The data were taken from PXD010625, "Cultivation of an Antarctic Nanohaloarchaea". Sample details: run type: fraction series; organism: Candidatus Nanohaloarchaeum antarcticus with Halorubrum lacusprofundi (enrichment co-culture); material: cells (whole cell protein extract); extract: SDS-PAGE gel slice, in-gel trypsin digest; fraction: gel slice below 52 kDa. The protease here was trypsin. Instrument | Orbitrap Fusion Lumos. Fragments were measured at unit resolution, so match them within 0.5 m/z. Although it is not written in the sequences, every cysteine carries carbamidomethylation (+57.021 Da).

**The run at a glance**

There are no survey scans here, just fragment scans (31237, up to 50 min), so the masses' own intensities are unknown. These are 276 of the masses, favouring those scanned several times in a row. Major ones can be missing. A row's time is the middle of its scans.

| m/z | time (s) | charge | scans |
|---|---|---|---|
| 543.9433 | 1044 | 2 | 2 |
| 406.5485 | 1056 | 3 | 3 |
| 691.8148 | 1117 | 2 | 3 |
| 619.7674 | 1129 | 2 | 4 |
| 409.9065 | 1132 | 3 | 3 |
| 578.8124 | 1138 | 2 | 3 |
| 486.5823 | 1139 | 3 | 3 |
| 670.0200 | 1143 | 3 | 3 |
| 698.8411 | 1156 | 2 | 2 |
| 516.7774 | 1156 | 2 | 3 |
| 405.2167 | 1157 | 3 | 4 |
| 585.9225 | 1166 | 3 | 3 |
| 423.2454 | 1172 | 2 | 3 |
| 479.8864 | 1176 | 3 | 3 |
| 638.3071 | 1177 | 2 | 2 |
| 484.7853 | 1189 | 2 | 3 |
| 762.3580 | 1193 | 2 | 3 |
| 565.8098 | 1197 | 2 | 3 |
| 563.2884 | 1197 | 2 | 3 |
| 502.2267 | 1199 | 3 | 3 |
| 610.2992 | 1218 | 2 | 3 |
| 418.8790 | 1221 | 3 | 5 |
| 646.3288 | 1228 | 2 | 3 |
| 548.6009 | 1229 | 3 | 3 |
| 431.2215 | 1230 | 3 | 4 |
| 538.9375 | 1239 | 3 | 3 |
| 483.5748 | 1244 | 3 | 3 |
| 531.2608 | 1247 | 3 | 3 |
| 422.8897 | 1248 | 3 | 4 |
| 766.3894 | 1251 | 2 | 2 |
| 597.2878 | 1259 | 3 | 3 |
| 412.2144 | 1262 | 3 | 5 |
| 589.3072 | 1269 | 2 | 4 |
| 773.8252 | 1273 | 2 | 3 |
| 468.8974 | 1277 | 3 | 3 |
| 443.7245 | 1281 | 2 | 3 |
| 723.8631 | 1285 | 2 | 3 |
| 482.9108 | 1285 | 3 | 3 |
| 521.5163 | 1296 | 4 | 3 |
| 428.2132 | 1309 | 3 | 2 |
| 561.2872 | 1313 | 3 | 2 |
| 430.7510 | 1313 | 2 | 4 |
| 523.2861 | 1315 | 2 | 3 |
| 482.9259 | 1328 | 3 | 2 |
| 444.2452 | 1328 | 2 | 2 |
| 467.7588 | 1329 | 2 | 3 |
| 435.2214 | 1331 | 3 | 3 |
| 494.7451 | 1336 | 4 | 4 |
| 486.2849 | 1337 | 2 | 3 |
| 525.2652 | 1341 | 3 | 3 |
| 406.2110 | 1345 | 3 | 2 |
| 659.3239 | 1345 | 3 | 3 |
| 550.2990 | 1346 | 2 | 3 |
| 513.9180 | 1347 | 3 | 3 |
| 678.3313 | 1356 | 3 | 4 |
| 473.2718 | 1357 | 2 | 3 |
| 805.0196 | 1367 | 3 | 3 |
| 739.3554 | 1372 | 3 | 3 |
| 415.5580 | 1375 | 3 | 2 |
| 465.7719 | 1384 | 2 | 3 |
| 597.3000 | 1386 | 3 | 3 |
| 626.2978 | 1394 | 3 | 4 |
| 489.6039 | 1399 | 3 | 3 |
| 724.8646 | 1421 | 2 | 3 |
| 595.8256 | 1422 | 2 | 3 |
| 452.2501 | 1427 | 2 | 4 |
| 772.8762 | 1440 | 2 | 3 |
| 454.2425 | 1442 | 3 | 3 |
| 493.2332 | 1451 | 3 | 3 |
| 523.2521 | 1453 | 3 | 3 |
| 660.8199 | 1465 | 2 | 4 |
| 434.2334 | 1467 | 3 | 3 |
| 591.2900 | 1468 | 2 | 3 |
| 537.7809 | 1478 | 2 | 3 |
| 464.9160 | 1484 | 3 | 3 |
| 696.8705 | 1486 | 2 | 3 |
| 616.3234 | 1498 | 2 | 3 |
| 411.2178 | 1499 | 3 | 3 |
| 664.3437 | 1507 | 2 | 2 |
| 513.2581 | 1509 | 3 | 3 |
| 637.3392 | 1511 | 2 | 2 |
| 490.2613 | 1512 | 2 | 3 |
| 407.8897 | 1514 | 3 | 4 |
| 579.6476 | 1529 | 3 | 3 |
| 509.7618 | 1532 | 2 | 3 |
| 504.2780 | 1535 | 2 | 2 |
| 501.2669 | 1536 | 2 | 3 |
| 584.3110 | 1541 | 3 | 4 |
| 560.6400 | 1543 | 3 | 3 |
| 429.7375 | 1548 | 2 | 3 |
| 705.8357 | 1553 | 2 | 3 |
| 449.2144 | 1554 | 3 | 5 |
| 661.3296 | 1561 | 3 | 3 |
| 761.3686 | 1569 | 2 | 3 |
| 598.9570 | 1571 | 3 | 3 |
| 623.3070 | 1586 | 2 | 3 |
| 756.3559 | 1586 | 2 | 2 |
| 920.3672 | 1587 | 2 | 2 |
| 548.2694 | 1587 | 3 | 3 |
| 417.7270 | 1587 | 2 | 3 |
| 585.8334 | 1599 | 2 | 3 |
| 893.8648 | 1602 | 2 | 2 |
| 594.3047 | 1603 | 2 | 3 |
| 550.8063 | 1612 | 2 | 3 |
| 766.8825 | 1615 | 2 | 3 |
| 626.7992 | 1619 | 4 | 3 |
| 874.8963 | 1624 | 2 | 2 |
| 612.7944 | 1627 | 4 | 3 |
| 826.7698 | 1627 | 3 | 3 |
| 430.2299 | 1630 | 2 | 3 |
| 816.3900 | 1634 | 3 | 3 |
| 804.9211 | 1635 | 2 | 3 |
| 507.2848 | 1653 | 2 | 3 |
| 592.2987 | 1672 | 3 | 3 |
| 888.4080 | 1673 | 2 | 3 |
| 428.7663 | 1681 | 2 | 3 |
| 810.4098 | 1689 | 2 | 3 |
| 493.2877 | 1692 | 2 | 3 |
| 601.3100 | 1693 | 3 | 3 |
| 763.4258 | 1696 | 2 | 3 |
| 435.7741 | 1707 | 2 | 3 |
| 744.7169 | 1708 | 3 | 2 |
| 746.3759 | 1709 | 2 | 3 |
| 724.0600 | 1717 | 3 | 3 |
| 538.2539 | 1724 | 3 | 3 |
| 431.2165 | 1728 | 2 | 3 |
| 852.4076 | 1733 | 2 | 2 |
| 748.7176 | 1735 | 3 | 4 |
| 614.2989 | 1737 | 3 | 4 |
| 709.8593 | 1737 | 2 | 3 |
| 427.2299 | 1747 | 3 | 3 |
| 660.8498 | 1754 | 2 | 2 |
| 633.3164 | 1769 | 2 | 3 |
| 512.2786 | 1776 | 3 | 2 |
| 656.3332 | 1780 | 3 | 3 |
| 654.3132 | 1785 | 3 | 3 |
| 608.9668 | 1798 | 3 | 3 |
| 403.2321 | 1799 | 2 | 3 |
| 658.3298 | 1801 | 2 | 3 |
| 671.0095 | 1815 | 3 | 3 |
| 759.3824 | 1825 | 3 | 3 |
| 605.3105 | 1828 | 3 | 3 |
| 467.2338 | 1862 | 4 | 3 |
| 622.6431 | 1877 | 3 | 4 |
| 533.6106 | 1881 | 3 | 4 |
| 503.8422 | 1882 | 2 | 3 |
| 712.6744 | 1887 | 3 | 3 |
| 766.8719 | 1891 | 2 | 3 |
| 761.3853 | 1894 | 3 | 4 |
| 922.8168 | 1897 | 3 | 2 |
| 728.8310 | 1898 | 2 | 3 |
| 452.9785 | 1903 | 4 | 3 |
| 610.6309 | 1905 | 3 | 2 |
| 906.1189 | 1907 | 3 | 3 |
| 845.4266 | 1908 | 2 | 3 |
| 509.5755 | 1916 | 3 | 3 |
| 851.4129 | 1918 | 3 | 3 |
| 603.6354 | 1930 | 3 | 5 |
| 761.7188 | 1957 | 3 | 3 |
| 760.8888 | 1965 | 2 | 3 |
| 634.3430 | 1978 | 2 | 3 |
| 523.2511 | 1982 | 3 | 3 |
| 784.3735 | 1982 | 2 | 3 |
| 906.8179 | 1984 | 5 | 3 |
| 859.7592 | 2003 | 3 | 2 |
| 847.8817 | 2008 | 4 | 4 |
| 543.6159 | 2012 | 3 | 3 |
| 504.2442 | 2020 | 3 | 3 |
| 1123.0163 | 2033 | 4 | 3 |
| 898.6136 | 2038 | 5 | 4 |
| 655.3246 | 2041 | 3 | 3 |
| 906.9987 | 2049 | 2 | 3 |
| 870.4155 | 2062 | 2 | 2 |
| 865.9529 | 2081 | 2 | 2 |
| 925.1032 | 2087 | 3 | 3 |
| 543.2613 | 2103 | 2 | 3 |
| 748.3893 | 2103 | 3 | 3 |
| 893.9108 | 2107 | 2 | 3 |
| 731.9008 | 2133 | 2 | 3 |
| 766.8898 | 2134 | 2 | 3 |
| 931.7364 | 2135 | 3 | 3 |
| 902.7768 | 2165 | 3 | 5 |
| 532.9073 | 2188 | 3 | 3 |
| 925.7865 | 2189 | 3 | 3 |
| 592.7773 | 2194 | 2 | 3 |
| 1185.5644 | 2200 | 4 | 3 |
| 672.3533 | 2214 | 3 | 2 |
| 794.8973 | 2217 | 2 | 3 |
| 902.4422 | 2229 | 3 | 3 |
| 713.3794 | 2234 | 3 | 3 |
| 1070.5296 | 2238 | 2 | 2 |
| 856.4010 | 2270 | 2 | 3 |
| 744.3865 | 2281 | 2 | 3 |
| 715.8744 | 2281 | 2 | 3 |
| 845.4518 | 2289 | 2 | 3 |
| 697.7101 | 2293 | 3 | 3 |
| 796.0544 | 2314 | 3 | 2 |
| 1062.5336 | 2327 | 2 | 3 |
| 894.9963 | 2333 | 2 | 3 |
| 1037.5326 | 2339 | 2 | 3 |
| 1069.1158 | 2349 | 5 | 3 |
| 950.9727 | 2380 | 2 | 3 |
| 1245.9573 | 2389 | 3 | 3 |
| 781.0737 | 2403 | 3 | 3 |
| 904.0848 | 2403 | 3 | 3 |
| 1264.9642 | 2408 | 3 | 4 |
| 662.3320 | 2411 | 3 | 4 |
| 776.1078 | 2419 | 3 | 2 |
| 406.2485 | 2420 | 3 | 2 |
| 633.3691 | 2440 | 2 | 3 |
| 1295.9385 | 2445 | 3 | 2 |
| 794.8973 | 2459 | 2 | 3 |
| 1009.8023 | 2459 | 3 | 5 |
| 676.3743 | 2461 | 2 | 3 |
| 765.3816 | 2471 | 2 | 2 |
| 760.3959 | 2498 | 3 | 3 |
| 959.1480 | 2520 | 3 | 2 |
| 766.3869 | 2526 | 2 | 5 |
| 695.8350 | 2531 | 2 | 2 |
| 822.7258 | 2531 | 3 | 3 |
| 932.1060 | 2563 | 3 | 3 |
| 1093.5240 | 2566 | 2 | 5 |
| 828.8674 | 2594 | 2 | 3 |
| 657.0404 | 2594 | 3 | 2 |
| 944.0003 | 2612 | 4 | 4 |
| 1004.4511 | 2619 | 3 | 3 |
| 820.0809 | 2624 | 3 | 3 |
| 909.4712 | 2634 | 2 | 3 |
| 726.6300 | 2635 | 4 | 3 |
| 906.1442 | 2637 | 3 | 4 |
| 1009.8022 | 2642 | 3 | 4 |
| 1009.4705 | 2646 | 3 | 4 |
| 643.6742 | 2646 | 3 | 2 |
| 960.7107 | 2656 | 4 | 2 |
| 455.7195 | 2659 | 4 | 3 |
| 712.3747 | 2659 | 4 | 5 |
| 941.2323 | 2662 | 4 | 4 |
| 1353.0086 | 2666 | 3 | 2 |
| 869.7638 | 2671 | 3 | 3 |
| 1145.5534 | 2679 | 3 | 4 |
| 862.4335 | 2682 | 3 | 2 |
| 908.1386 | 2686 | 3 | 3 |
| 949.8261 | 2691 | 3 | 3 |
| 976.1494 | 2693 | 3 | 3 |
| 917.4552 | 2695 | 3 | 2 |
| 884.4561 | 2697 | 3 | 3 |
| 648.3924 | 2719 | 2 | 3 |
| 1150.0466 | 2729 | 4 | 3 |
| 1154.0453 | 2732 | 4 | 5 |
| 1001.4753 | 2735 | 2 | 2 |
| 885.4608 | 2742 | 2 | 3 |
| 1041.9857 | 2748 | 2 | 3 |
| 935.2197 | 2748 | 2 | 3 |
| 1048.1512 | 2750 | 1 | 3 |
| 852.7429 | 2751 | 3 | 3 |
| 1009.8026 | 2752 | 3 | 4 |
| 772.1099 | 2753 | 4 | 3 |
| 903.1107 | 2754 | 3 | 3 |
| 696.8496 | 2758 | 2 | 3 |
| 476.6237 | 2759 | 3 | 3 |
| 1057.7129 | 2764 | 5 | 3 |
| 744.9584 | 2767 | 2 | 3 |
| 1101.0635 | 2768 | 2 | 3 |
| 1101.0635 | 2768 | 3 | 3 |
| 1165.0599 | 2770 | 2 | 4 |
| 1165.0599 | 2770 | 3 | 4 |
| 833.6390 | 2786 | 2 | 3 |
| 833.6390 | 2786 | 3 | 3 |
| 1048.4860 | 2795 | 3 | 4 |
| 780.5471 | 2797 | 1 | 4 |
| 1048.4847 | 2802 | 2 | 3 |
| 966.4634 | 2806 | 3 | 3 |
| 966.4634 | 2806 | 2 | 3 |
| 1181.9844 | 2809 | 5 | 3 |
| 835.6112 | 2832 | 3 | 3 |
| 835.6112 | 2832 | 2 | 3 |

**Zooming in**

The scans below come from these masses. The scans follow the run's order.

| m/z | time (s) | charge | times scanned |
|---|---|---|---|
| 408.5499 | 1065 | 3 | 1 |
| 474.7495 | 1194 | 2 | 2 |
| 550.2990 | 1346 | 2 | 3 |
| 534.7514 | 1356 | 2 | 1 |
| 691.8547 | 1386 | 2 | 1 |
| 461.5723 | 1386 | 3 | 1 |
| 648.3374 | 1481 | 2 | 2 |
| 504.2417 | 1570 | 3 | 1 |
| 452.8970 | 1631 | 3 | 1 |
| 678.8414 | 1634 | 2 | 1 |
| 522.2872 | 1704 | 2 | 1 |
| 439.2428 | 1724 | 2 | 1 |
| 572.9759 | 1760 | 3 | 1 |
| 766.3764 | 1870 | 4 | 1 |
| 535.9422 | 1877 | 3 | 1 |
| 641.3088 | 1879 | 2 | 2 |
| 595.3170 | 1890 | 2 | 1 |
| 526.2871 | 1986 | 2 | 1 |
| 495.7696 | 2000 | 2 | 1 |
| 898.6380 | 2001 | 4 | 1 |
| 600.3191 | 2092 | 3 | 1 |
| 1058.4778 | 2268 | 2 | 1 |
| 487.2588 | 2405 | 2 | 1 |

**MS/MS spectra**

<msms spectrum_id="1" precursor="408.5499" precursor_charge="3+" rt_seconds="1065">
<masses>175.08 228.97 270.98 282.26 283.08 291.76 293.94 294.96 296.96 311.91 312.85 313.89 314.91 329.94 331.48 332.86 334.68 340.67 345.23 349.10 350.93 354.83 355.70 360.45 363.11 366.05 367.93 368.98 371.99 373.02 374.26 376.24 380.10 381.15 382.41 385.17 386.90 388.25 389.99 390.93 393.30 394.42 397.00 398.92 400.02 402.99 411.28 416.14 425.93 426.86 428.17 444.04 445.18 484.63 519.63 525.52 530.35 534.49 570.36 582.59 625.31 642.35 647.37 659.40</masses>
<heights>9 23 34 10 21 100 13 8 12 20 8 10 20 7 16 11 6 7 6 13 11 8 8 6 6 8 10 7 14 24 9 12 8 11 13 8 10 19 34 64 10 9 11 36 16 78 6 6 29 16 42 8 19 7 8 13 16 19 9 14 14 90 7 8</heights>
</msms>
Putative peptide: RVGDVDHGGRR
Match probability: 0.99
Annotation: 175.08 -> y(1); 291.76 -> y(5)++; 349.10 -> y(6)++; 388.25 -> y(3); 389.99 -> b(7)++ or y(7)-H2O++; 398.92 -> y(7)++; 402.99 -> p-H2O+++; 411.28 -> b(4)-NH3; 428.17 -> b(4); 445.18 -> y(4); 484.63 -> y(9)++; 525.52 -> b(10)++ or y(10)-H2O++; 534.49 -> y(10)++; 642.35 -> b(6)

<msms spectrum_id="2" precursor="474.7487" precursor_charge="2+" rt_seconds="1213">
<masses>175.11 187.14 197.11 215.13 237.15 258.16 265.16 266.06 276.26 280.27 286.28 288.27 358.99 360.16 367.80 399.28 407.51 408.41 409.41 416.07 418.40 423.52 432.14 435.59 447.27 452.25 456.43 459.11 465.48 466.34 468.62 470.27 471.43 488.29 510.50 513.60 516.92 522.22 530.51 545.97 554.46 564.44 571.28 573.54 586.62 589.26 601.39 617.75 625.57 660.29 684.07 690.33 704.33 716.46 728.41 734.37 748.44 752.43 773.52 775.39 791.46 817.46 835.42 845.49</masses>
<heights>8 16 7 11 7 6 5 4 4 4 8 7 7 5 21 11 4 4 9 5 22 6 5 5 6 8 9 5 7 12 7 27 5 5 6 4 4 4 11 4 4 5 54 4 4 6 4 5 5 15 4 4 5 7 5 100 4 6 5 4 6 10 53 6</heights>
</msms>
Putative peptide: ITYTAHSR
Match probability: 0.95
Annotation: 175.11 -> y(1); 187.14 -> a(2); 197.11 -> b(2)-H2O; 215.13 -> b(2); 367.80 -> y(6)++; 399.28 -> y(3); 409.41 -> y(7)-H2O++; 418.40 -> y(7)++; 452.25 -> y(4)-H2O; 470.27 -> y(4); 471.43 -> y(4) M+1; 571.28 -> y(5); 734.37 -> y(6); 817.46 -> y(7)-H2O; 835.42 -> y(7)

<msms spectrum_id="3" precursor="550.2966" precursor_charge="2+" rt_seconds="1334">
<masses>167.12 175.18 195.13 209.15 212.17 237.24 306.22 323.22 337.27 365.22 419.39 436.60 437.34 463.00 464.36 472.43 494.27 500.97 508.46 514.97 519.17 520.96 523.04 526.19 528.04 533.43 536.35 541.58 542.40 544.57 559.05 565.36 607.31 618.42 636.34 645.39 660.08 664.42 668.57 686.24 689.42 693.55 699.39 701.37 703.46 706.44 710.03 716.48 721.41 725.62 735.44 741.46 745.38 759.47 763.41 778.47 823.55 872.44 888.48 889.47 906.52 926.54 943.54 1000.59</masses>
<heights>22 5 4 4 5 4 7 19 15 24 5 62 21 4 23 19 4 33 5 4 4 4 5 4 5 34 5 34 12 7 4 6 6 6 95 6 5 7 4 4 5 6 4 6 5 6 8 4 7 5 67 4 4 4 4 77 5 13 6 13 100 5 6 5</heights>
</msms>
Putative peptide: VGAHVSISSSR
Match probability: 0.99
Annotation: 175.18 -> y(1); 337.27 -> a(4); 365.22 -> b(4); 436.60 -> y(8)++; 464.36 -> b(5); 472.43 -> y(9)++; 500.97 -> y(10)++; 541.58 -> p-H2O++; 618.42 -> y(6)-H2O; 636.34 -> y(6); 664.42 -> b(7); 735.44 -> y(7); 872.44 -> y(8); 926.54 -> y(9)-NH3; 943.54 -> y(9); 1000.59 -> y(10)

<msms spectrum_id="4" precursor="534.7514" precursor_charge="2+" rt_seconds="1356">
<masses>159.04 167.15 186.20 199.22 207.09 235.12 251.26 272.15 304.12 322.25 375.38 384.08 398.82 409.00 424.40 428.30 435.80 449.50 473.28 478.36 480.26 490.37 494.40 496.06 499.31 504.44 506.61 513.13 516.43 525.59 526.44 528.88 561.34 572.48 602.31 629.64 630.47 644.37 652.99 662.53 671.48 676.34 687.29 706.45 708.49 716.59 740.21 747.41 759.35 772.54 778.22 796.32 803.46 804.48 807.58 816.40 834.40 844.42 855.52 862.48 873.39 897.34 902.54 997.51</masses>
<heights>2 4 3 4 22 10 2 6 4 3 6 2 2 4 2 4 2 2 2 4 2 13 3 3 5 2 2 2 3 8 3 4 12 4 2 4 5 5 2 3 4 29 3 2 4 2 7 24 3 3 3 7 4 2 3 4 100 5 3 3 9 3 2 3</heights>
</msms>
Putative peptide: AYSADADVTR
Match probability: 0.99
Annotation: 207.09 -> a(2); 235.12 -> b(2); 304.12 -> b(3)-H2O; 322.25 -> b(3); 473.28 -> y(4)-NH3; 480.26 -> a(5); 490.37 -> y(4); 499.31 -> y(9)++; 561.34 -> y(5); 676.34 -> y(6); 747.41 -> y(7); 816.40 -> y(8)-H2O; 834.40 -> y(8); 997.51 -> y(9)

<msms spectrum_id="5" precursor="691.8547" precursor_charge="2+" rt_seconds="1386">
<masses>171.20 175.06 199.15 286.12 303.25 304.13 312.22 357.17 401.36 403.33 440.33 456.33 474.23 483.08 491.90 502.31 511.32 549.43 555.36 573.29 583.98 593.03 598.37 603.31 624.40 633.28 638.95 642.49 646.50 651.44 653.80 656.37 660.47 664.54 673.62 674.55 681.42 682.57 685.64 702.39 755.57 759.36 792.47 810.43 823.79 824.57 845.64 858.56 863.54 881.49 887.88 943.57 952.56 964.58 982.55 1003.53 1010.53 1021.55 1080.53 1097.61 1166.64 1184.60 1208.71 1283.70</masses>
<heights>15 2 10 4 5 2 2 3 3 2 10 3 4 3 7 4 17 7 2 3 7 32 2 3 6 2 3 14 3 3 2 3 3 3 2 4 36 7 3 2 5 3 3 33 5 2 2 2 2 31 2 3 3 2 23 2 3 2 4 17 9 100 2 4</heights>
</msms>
Putative peptide: VVSDTAEGIAHQR
Match probability: 0.99
Annotation: 171.20 -> a(2); 175.06 -> y(1); 199.15 -> b(2); 303.25 -> y(2); 401.36 -> b(4); 440.33 -> y(3); 474.23 -> a(5); 491.90 -> y(9)++; 502.31 -> b(5); 511.32 -> y(4); 549.43 -> y(10)++; 555.36 -> b(6)-H2O; 573.29 -> b(6); 593.03 -> y(11)++; 624.40 -> y(5); 642.49 -> y(12)++; 681.42 -> y(6); 682.57 -> y(6) M+1; 702.39 -> b(7); 759.36 -> b(8); 792.47 -> y(7)-H2O; 810.43 -> y(7); 863.54 -> y(8)-H2O; 881.49 -> y(8); 943.57 -> b(10); 964.58 -> y(9)-H2O; 982.55 -> y(9); 1097.61 -> y(10); 1166.64 -> y(11)-H2O; 1184.60 -> y(11); 1208.71 -> b(12); 1283.70 -> y(12)

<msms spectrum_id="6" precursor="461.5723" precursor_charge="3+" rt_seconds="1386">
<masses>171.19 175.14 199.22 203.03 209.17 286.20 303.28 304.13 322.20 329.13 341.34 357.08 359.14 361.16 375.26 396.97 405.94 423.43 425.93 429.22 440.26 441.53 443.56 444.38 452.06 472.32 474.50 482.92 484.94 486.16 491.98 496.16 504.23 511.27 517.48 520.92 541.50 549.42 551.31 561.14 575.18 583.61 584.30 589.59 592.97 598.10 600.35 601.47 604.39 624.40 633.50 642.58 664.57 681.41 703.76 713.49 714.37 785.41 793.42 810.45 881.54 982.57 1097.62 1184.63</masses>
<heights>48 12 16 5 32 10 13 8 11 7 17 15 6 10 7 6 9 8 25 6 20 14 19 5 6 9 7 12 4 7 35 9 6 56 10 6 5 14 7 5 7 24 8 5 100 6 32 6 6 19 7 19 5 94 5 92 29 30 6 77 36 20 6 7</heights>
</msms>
Same neutral mass as scan 5, at another charge and at about the same time. Recurring here: that scan's y(8), y(9), y(9)++, y(10), y(10)++, y(11), y(11)++ and y(12)++.
Putative peptide: VVSDTAEGIAHQR
Match probability: 0.99
Annotation: 171.19 -> a(2); 175.14 -> y(1); 199.22 -> b(2); 286.20 -> b(3); 303.28 -> y(2); 341.34 -> y(6)++; 405.94 -> y(7)++; 440.26 -> y(3); 441.53 -> y(8)++; 472.32 -> b(10)++; 482.92 -> y(9)-H2O++; 491.98 -> y(9)++; 511.27 -> y(4); 549.42 -> y(10)++; 592.97 -> y(11)++; 624.40 -> y(5); 633.50 -> y(12)-H2O++; 642.58 -> y(12)++; 681.41 -> y(6); 793.42 -> y(7)-NH3; 810.45 -> y(7); 881.54 -> y(8); 982.57 -> y(9); 1097.62 -> y(10); 1184.63 -> y(11)

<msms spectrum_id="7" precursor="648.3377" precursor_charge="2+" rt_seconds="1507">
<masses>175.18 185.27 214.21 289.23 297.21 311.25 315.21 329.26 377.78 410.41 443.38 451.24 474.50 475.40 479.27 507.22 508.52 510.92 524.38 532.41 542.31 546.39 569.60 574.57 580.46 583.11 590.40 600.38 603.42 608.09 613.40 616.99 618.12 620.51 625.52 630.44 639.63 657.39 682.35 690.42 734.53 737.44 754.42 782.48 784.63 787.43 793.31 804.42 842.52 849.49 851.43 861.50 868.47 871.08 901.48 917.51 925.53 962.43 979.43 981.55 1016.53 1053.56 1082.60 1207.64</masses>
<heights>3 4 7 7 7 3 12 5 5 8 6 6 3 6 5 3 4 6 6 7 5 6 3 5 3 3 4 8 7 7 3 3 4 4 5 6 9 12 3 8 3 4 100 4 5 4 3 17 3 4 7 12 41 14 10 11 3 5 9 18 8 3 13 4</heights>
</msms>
Putative peptide: VNTLNPGPVDNR
Match probability: 0.99
Annotation: 175.18 -> y(1); 214.21 -> b(2); 289.23 -> y(2); 297.21 -> b(3)-H2O; 315.21 -> b(3); 329.26 -> y(6)++; 377.78 -> y(7)++; 410.41 -> b(4)-H2O; 524.38 -> b(5)-H2O; 542.31 -> b(5); 600.38 -> y(5); 639.63 -> p-H2O++; 657.39 -> y(6); 737.44 -> y(7)-NH3; 754.42 -> y(7); 851.43 -> y(8)-NH3; 868.47 -> y(8); 981.55 -> y(9); 1082.60 -> y(10)

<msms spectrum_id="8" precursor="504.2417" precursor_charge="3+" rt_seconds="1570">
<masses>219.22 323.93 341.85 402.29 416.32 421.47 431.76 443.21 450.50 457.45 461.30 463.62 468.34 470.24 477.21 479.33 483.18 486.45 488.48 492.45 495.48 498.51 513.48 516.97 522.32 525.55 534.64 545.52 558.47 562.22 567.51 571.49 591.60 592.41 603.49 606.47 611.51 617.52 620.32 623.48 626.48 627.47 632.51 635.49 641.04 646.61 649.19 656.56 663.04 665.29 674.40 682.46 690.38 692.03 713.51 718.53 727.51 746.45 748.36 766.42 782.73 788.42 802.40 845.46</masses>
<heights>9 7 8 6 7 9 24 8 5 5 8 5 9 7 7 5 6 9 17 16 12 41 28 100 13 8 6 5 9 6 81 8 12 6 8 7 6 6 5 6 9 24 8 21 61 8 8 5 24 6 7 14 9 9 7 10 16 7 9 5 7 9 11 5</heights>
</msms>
Putative peptide: ETFTGITDEDRAR
Match probability: 0.85
Annotation: 402.29 -> y(3); 431.76 -> y(7)++; 488.48 -> y(8)++; 498.51 -> p-H2O+++; 516.97 -> y(9)++; 567.51 -> y(10)++; 641.04 -> y(11)++; 649.19 -> b(6)

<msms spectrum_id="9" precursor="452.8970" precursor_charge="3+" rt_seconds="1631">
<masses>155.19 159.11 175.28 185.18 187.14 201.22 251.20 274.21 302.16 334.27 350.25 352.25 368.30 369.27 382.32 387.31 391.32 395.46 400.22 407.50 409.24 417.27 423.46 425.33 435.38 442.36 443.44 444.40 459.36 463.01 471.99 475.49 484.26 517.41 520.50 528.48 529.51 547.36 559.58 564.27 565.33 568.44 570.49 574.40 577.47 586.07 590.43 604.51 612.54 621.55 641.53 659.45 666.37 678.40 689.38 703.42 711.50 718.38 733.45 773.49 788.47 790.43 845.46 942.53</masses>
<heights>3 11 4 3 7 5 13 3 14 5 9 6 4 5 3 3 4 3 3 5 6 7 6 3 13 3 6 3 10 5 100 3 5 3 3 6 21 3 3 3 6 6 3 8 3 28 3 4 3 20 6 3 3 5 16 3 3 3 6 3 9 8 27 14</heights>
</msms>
Putative peptide: DADLPGVDDVRGK
Match probability: 0.99
Annotation: 159.11 -> a(2); 274.21 -> a(3); 302.16 -> b(3); 423.46 -> y(8)++; 442.36 -> y(4)-NH3; 459.36 -> y(4); 471.99 -> y(9)++; 528.48 -> y(10)++; 574.40 -> y(5); 586.07 -> y(11)++; 621.55 -> y(12)++; 689.38 -> y(6); 788.47 -> y(7); 845.46 -> y(8); 942.53 -> y(9)

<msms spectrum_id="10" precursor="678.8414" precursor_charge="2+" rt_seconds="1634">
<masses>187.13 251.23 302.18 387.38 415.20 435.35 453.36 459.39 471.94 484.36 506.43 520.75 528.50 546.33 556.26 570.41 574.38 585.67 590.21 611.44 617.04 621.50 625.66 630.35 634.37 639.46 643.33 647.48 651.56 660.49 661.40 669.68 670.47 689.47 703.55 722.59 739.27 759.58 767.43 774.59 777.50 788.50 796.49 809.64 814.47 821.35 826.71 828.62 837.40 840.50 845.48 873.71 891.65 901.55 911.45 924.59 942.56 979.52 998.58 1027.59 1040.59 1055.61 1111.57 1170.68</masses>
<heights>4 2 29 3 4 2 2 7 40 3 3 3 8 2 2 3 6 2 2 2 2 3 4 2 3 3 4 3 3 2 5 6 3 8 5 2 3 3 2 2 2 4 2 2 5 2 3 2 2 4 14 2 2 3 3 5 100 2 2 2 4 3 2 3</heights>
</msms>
Same neutral mass as scan 9, at another charge and at about the same time. Recurring here: scan 9's b(3), y(4), y(5), y(6), y(7), y(8), y(9) and y(9)++.
Putative peptide: DADLPGVDDVRGK
Match probability: 0.99
Annotation: 302.18 -> b(3); 415.20 -> b(4); 459.39 -> y(4); 471.94 -> y(9)++; 484.36 -> a(5); 574.38 -> y(5); 689.47 -> y(6); 788.50 -> y(7); 845.48 -> y(8); 924.59 -> y(9)-H2O; 942.56 -> y(9); 979.52 -> b(10)-H2O; 1055.61 -> y(10); 1170.68 -> y(11)

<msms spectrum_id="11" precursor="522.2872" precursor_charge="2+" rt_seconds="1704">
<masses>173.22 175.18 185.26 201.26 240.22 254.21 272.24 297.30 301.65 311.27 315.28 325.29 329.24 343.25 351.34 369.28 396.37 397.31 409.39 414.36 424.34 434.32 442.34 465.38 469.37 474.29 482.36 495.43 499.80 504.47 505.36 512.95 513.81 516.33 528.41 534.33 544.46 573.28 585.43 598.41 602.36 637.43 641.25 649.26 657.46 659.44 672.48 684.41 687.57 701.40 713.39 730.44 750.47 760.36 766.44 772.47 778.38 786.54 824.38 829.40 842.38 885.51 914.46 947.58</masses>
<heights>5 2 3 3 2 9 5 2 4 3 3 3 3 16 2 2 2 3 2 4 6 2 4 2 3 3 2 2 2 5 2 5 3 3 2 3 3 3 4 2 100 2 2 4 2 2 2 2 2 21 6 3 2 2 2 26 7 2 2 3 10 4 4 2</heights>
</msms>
Putative peptide: GTIAVPAAGMR
Match probability: 0.98
Annotation: 175.18 -> y(1); 254.21 -> b(3)-H2O; 272.24 -> b(3); 301.65 -> y(6)++; 315.28 -> a(4); 325.29 -> b(4)-H2O; 343.25 -> b(4); 414.36 -> a(5); 424.34 -> b(5)-H2O; 442.34 -> b(5); 602.36 -> y(6); 701.40 -> y(7); 772.47 -> y(8); 885.51 -> y(9)

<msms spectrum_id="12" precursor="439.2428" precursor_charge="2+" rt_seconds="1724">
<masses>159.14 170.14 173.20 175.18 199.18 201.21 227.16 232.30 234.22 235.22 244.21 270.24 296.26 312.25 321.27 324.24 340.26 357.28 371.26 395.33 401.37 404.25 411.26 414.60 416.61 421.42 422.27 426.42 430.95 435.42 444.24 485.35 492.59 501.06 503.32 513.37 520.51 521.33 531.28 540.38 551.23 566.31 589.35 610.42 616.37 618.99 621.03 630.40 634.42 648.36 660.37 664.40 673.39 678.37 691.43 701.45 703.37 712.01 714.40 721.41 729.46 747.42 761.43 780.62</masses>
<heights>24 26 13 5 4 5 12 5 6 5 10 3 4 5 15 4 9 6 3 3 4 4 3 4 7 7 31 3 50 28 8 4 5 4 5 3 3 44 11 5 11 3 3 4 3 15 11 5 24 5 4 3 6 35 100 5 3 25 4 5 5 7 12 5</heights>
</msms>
Putative peptide: WGIVTSSK
Match probability: 0.98
Annotation: 227.16 -> b(2)-NH3; 234.22 -> y(2); 244.21 -> b(2); 321.27 -> y(3); 357.28 -> b(3); 404.25 -> y(4)-H2O; 422.27 -> y(4); 503.32 -> y(5)-H2O; 521.33 -> y(5); 634.42 -> y(6); 673.39 -> y(7)-H2O; 691.43 -> y(7); 703.37 -> a(7)

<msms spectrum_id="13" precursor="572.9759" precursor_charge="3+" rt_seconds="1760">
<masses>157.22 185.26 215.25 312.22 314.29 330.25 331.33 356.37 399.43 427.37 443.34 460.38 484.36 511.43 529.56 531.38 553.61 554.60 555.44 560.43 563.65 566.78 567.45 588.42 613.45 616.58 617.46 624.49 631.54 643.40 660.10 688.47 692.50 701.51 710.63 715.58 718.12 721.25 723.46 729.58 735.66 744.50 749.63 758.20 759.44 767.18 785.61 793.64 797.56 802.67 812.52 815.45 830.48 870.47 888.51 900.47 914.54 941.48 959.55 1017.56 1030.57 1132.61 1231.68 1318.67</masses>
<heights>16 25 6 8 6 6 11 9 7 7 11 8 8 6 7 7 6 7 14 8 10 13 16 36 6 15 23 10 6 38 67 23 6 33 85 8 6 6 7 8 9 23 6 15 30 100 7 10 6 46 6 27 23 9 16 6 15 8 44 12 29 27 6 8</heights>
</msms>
Putative peptide: LALTSVDEEAAGSRLGK
Match probability: 0.99
Annotation: 157.22 -> a(2); 185.26 -> b(2); 399.43 -> b(4); 560.43 -> y(5); 566.78 -> y(11)++; 616.58 -> y(12)++; 617.46 -> y(6); 660.10 -> y(13)++; 688.47 -> y(7); 710.63 -> y(14)++; 759.44 -> y(8); 767.18 -> y(15)++; 793.64 -> y(16)-H2O++; 802.67 -> y(16)++; 888.51 -> y(9); 1017.56 -> y(10); 1132.61 -> y(11); 1231.68 -> y(12); 1318.67 -> y(13)

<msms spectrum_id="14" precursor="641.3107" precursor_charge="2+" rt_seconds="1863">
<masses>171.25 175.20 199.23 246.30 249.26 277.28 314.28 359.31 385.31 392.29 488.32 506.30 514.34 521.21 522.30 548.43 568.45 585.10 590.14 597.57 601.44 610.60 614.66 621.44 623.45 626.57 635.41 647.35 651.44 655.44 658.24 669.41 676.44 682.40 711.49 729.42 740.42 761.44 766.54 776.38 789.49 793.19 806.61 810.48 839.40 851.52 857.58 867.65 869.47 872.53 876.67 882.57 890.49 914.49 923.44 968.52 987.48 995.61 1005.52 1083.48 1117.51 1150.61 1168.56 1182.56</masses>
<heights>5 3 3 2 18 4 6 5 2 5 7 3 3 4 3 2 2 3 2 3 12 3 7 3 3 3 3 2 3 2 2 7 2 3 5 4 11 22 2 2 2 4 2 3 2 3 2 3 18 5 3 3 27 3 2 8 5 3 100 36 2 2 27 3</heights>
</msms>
Putative peptide: VVDVEAYAMER
Match probability: 0.99
Annotation: 171.25 -> a(2); 175.20 -> y(1); 199.23 -> b(2); 314.28 -> b(3); 385.31 -> a(4); 488.32 -> y(4)-H2O; 506.30 -> y(4); 514.34 -> a(5); 651.44 -> y(5)-H2O; 669.41 -> y(5); 740.42 -> y(6); 776.38 -> b(7); 851.52 -> y(7)-H2O; 869.47 -> y(7); 968.52 -> y(8); 1083.48 -> y(9); 1182.56 -> y(10)

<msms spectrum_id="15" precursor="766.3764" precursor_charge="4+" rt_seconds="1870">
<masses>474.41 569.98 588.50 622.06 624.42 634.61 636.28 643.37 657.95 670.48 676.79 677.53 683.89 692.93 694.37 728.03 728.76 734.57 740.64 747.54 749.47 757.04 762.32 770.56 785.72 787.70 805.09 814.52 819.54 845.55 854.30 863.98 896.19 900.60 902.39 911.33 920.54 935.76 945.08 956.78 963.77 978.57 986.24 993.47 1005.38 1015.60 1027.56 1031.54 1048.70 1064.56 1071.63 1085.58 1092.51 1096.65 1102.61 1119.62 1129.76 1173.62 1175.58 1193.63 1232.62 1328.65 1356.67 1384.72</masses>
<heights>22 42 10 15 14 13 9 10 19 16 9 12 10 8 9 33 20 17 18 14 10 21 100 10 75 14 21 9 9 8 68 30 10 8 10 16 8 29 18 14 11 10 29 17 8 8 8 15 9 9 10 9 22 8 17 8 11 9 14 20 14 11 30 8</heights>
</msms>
Putative peptide: ETEAREYGGVTYHDVLPLRDTADLGER
Match probability: 0.98
Annotation: 474.41 -> y(4); 569.98 -> y(15)+++ or b(15)+++; 622.06 -> y(11)++; 643.37 -> y(6)-NH3; 728.03 -> y(13)++; 747.54 -> b(13)++; 762.32 -> p-H2O++++; 785.72 -> y(14)++; 805.09 -> b(14)++; 854.30 -> y(15)++ or b(15)++; 935.76 -> y(16)++; 986.24 -> y(17)++; 993.47 -> b(9); 1015.60 -> y(9)-NH3; 1092.51 -> b(10); 1175.58 -> b(11)-H2O; 1193.63 -> b(11); 1328.65 -> a(12); 1356.67 -> b(12)

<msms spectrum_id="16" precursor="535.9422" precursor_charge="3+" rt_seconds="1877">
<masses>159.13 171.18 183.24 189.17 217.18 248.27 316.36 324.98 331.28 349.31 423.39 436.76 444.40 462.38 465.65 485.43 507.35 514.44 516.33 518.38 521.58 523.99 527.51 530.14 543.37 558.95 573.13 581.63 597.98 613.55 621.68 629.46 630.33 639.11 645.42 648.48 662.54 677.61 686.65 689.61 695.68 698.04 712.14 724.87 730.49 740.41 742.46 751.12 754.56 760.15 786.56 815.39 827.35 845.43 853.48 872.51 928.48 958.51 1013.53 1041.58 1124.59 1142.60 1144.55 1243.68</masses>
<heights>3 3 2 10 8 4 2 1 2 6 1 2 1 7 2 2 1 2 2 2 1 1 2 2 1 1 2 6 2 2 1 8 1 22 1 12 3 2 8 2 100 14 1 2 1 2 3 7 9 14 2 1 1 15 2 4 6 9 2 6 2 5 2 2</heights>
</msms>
Putative peptide: SEREDEVLLVSSSR
Match probability: 0.45
Annotation: 189.17 -> a(2); 217.18 -> b(2); 349.31 -> y(3); 518.38 -> y(5)-NH3; 530.14 -> p-H2O+++; 629.46 -> b(11)++; 648.48 -> y(6); 695.68 -> y(12)++; 751.12 -> y(13)-H2O++; 760.15 -> y(13)++; 845.43 -> b(7); 958.51 -> b(8)

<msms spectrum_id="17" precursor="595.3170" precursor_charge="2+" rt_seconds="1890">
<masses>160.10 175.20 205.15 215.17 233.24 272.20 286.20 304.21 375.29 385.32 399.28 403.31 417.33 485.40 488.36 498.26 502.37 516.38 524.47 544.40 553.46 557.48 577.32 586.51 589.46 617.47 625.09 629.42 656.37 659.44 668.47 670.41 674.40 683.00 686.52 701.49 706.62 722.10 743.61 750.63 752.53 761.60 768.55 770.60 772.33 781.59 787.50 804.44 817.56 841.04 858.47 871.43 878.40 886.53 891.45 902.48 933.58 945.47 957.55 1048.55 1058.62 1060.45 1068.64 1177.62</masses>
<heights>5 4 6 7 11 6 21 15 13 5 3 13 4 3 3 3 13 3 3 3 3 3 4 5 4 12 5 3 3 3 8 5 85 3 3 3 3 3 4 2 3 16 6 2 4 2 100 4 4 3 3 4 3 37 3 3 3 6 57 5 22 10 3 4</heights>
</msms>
Putative peptide: MTAVLGDVVER
Match probability: 0.99
Annotation: 175.20 -> y(1); 205.15 -> a(2); 215.17 -> b(2)-H2O; 233.24 -> b(2); 286.20 -> b(3)-H2O or y(2)-H2O; 304.21 -> b(3) or y(2); 375.29 -> a(4); 403.31 -> y(3) or b(4); 485.40 -> y(4)-NH3; 488.36 -> a(5); 498.26 -> b(5)-H2O; 502.37 -> y(4); 516.38 -> b(5); 586.51 -> p-H2O++; 617.47 -> y(5); 656.37 -> y(6)-H2O; 670.41 -> b(7)-H2O; 674.40 -> y(6); 787.50 -> y(7); 886.53 -> y(8); 957.55 -> y(9); 1058.62 -> y(10)

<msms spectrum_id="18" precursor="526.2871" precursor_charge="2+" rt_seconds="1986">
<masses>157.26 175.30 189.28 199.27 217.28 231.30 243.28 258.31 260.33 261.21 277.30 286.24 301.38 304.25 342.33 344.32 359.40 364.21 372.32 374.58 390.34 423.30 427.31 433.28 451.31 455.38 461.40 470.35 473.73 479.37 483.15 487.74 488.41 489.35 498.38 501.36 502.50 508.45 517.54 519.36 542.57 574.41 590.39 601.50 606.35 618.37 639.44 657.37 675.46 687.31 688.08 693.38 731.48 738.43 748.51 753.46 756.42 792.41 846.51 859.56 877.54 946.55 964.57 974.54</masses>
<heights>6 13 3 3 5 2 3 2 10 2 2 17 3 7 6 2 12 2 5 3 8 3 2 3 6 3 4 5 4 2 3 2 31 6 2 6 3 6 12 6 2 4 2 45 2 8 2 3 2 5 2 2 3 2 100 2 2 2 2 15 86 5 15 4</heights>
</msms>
Putative peptide: SSEFIEVLK
Match probability: 0.99
Annotation: 157.26 -> b(2)-H2O; 175.30 -> b(2); 243.28 -> y(2)-NH3; 260.33 -> y(2); 286.24 -> b(3)-H2O; 301.38 -> y(5)++; 304.25 -> b(3); 342.33 -> y(3)-NH3; 359.40 -> y(3); 423.30 -> a(4); 433.28 -> b(4)-H2O; 451.31 -> b(4); 470.35 -> y(4)-H2O; 488.41 -> y(4); 489.35 -> y(4) M+1; 517.54 -> p-H2O++; 601.50 -> y(5); 675.46 -> b(6)-H2O; 693.38 -> b(6); 731.48 -> y(6)-NH3; 748.51 -> y(6); 792.41 -> b(7); 859.56 -> y(7)-H2O; 877.54 -> y(7); 946.55 -> y(8)-H2O; 964.57 -> y(8)

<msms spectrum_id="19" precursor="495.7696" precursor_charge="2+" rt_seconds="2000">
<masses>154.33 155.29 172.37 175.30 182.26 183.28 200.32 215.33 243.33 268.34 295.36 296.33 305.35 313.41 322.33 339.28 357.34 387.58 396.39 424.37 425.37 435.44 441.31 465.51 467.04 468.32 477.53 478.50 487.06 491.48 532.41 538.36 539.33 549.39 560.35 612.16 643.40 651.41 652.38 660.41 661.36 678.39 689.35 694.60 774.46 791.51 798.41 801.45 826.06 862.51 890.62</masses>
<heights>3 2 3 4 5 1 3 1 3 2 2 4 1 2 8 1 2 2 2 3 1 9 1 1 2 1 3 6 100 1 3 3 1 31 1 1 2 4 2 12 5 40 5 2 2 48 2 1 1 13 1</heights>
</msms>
Putative peptide: QALENLFR
Match probability: 0.99
Annotation: 172.37 -> a(2); 175.30 -> y(1); 182.26 -> b(2)-H2O; 200.32 -> b(2); 296.33 -> b(3)-NH3; 313.41 -> b(3); 322.33 -> y(2); 396.39 -> y(6)++; 424.37 -> b(4)-H2O; 435.44 -> y(3); 487.06 -> p-H2O++; 532.41 -> y(4)-NH3; 538.36 -> b(5)-H2O; 549.39 -> y(4); 651.41 -> b(6)-H2O; 660.41 -> y(5)-H2O; 678.39 -> y(5); 791.51 -> y(6); 862.51 -> y(7)

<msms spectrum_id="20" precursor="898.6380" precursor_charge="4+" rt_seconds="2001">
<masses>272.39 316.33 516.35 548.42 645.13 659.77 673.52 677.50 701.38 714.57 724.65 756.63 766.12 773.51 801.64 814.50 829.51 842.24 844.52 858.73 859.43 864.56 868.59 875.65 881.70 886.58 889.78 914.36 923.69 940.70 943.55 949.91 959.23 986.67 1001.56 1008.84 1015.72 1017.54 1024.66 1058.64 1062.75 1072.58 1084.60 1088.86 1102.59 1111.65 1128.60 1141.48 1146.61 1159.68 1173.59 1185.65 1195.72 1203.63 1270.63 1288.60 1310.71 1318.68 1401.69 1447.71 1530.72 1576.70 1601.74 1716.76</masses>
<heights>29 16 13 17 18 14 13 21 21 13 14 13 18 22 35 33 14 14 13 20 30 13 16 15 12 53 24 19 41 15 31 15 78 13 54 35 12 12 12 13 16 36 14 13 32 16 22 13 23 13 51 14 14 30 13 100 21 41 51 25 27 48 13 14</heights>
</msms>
Putative peptide: TADDDRVIDTTDEEVAEDAEIDTEEHEFEPR
Match probability: 0.99
Annotation: 272.39 -> y(2); 548.42 -> y(4); 645.13 -> y(10)++; 677.50 -> y(5); 701.38 -> y(11)++; 724.65 -> b(13)++; 766.12 -> y(12)++; 773.51 -> b(7); 801.64 -> y(13)++; 814.50 -> y(6); 829.51 -> b(15)-H2O++; 864.56 -> y(22)+++; 868.59 -> b(8)-H2O; 886.58 -> b(8); 923.69 -> y(15)++; 940.70 -> y(24)+++; 943.55 -> y(7); 959.23 -> y(16)++; 1001.56 -> b(9); 1008.84 -> y(17)++; 1015.72 -> b(27)+++; 1072.58 -> y(8); 1084.60 -> b(10)-H2O; 1102.59 -> b(10); 1128.60 -> y(19)-H2O++; 1173.59 -> y(9); 1185.65 -> b(11)-H2O; 1203.63 -> b(11); 1270.63 -> y(10)-H2O; 1288.60 -> y(10); 1318.68 -> b(12); 1401.69 -> y(11); 1447.71 -> b(13); 1530.72 -> y(12); 1576.70 -> b(14); 1601.74 -> y(13); 1716.76 -> y(14)

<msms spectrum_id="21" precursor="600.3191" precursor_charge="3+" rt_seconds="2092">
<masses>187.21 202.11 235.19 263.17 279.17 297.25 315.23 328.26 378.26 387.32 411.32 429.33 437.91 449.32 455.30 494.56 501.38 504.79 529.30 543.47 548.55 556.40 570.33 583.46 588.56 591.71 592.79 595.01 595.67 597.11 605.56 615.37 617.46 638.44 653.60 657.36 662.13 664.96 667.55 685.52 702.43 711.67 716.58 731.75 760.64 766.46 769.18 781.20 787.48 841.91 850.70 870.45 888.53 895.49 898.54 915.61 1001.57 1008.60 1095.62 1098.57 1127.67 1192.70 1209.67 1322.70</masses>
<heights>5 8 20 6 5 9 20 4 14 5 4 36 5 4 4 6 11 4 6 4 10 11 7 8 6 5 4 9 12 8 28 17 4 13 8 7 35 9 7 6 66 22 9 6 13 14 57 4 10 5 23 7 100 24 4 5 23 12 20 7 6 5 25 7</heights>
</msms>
Putative peptide: VYDVLNSLEQHNLVR
Match probability: 0.99
Annotation: 235.19 -> a(2); 263.17 -> b(2); 378.26 -> b(3); 387.32 -> y(3); 449.32 -> a(4); 501.38 -> y(4); 504.79 -> y(8)++; 548.55 -> y(9)++; 605.56 -> y(10)++; 638.44 -> y(5); 662.13 -> y(11)++; 702.43 -> y(12)-H2O++; 711.67 -> y(12)++; 766.46 -> y(6); 769.18 -> y(13)++; 850.70 -> y(14)++; 895.49 -> y(7); 1008.60 -> y(8); 1095.62 -> y(9); 1209.67 -> y(10); 1322.70 -> y(11)

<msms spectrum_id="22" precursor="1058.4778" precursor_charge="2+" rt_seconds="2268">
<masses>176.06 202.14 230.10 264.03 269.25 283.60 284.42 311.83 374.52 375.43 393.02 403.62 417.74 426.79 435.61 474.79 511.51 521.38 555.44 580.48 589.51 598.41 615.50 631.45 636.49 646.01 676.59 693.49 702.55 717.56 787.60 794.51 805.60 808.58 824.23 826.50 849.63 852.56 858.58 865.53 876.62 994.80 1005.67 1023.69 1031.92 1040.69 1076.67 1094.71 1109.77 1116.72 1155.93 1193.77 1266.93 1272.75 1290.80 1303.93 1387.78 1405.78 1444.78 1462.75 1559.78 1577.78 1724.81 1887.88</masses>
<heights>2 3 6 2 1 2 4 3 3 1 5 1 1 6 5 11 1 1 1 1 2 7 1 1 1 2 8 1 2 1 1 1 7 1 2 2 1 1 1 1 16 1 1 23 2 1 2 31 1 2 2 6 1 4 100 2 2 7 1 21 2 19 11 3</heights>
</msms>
Putative peptide: EVYFDGDPVAFAESDALDR
Match probability: 0.99
Annotation: 374.52 -> b(3)-H2O; 676.59 -> y(6); 805.60 -> y(7); 876.62 -> y(8); 1023.69 -> y(9); 1094.71 -> y(10); 1193.77 -> y(11); 1272.75 -> y(12)-H2O; 1290.80 -> y(12); 1405.78 -> y(13); 1462.75 -> y(14); 1577.78 -> y(15); 1724.81 -> y(16); 1887.88 -> y(17)

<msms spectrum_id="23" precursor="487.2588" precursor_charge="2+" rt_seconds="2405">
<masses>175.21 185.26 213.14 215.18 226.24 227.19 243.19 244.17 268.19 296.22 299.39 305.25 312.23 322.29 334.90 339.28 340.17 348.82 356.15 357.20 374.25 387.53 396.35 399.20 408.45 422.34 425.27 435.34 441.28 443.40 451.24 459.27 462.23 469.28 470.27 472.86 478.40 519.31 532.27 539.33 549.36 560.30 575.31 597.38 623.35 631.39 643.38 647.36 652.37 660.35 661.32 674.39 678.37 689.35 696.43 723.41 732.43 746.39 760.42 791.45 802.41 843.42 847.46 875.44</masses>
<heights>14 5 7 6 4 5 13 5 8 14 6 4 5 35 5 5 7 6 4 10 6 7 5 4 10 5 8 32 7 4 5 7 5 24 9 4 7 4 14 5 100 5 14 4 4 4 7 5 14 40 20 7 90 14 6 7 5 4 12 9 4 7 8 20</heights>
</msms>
Relative to scan 19, the neutral mass is about 17.02 Da lighter. Shared peaks include scan 19's y(1), y(2), y(3), y(4), y(5) and y(6). Moved by the same mass: that scan's b(3) to 296.22.
Putative peptide: (-17.03)-QALENLFR
Match probability: 0.99
Annotation: 175.21 -> y(1); 268.19 -> a(3); 296.22 -> b(3); 305.25 -> y(2)-NH3; 322.29 -> y(2); 425.27 -> b(4); 435.34 -> y(3); 532.27 -> y(4)-NH3; 539.33 -> b(5); 549.36 -> y(4); 652.37 -> b(6); 678.37 -> y(5); 791.45 -> y(6)

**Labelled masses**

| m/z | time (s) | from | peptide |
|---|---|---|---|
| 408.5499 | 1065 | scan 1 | RVGDVDHGGRR |
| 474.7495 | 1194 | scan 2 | ITYTAHSR |
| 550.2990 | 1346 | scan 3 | VGAHVSISSSR |
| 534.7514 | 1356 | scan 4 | AYSADADVTR |
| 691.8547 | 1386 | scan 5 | VVSDTAEGIAHQR |
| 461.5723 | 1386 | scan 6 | VVSDTAEGIAHQR |
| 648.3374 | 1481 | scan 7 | VNTLNPGPVDNR |
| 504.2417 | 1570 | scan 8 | ETFTGITDEDRAR |
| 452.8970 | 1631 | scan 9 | DADLPGVDDVRGK |
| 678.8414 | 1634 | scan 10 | DADLPGVDDVRGK |
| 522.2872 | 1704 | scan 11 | GTIAVPAAGMR |
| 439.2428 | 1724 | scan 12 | WGIVTSSK |
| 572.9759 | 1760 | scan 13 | LALTSVDEEAAGSRLGK |
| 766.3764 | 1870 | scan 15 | ETEAREYGGVTYHDVLPLRDTADLGER |
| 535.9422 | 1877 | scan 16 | SEREDEVLLVSSSR (only a guess) |
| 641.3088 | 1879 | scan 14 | VVDVEAYAMER |
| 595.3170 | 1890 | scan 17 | MTAVLGDVVER |
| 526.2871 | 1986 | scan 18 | SSEFIEVLK |
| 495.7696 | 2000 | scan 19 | QALENLFR |
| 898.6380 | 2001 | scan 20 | TADDDRVIDTTDEEVAEDAEIDTEEHEFEPR |
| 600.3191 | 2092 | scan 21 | VYDVLNSLEQHNLVR |
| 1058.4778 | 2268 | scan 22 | EVYFDGDPVAFAESDALDR |
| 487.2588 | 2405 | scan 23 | (-17.03)-QALENLFR |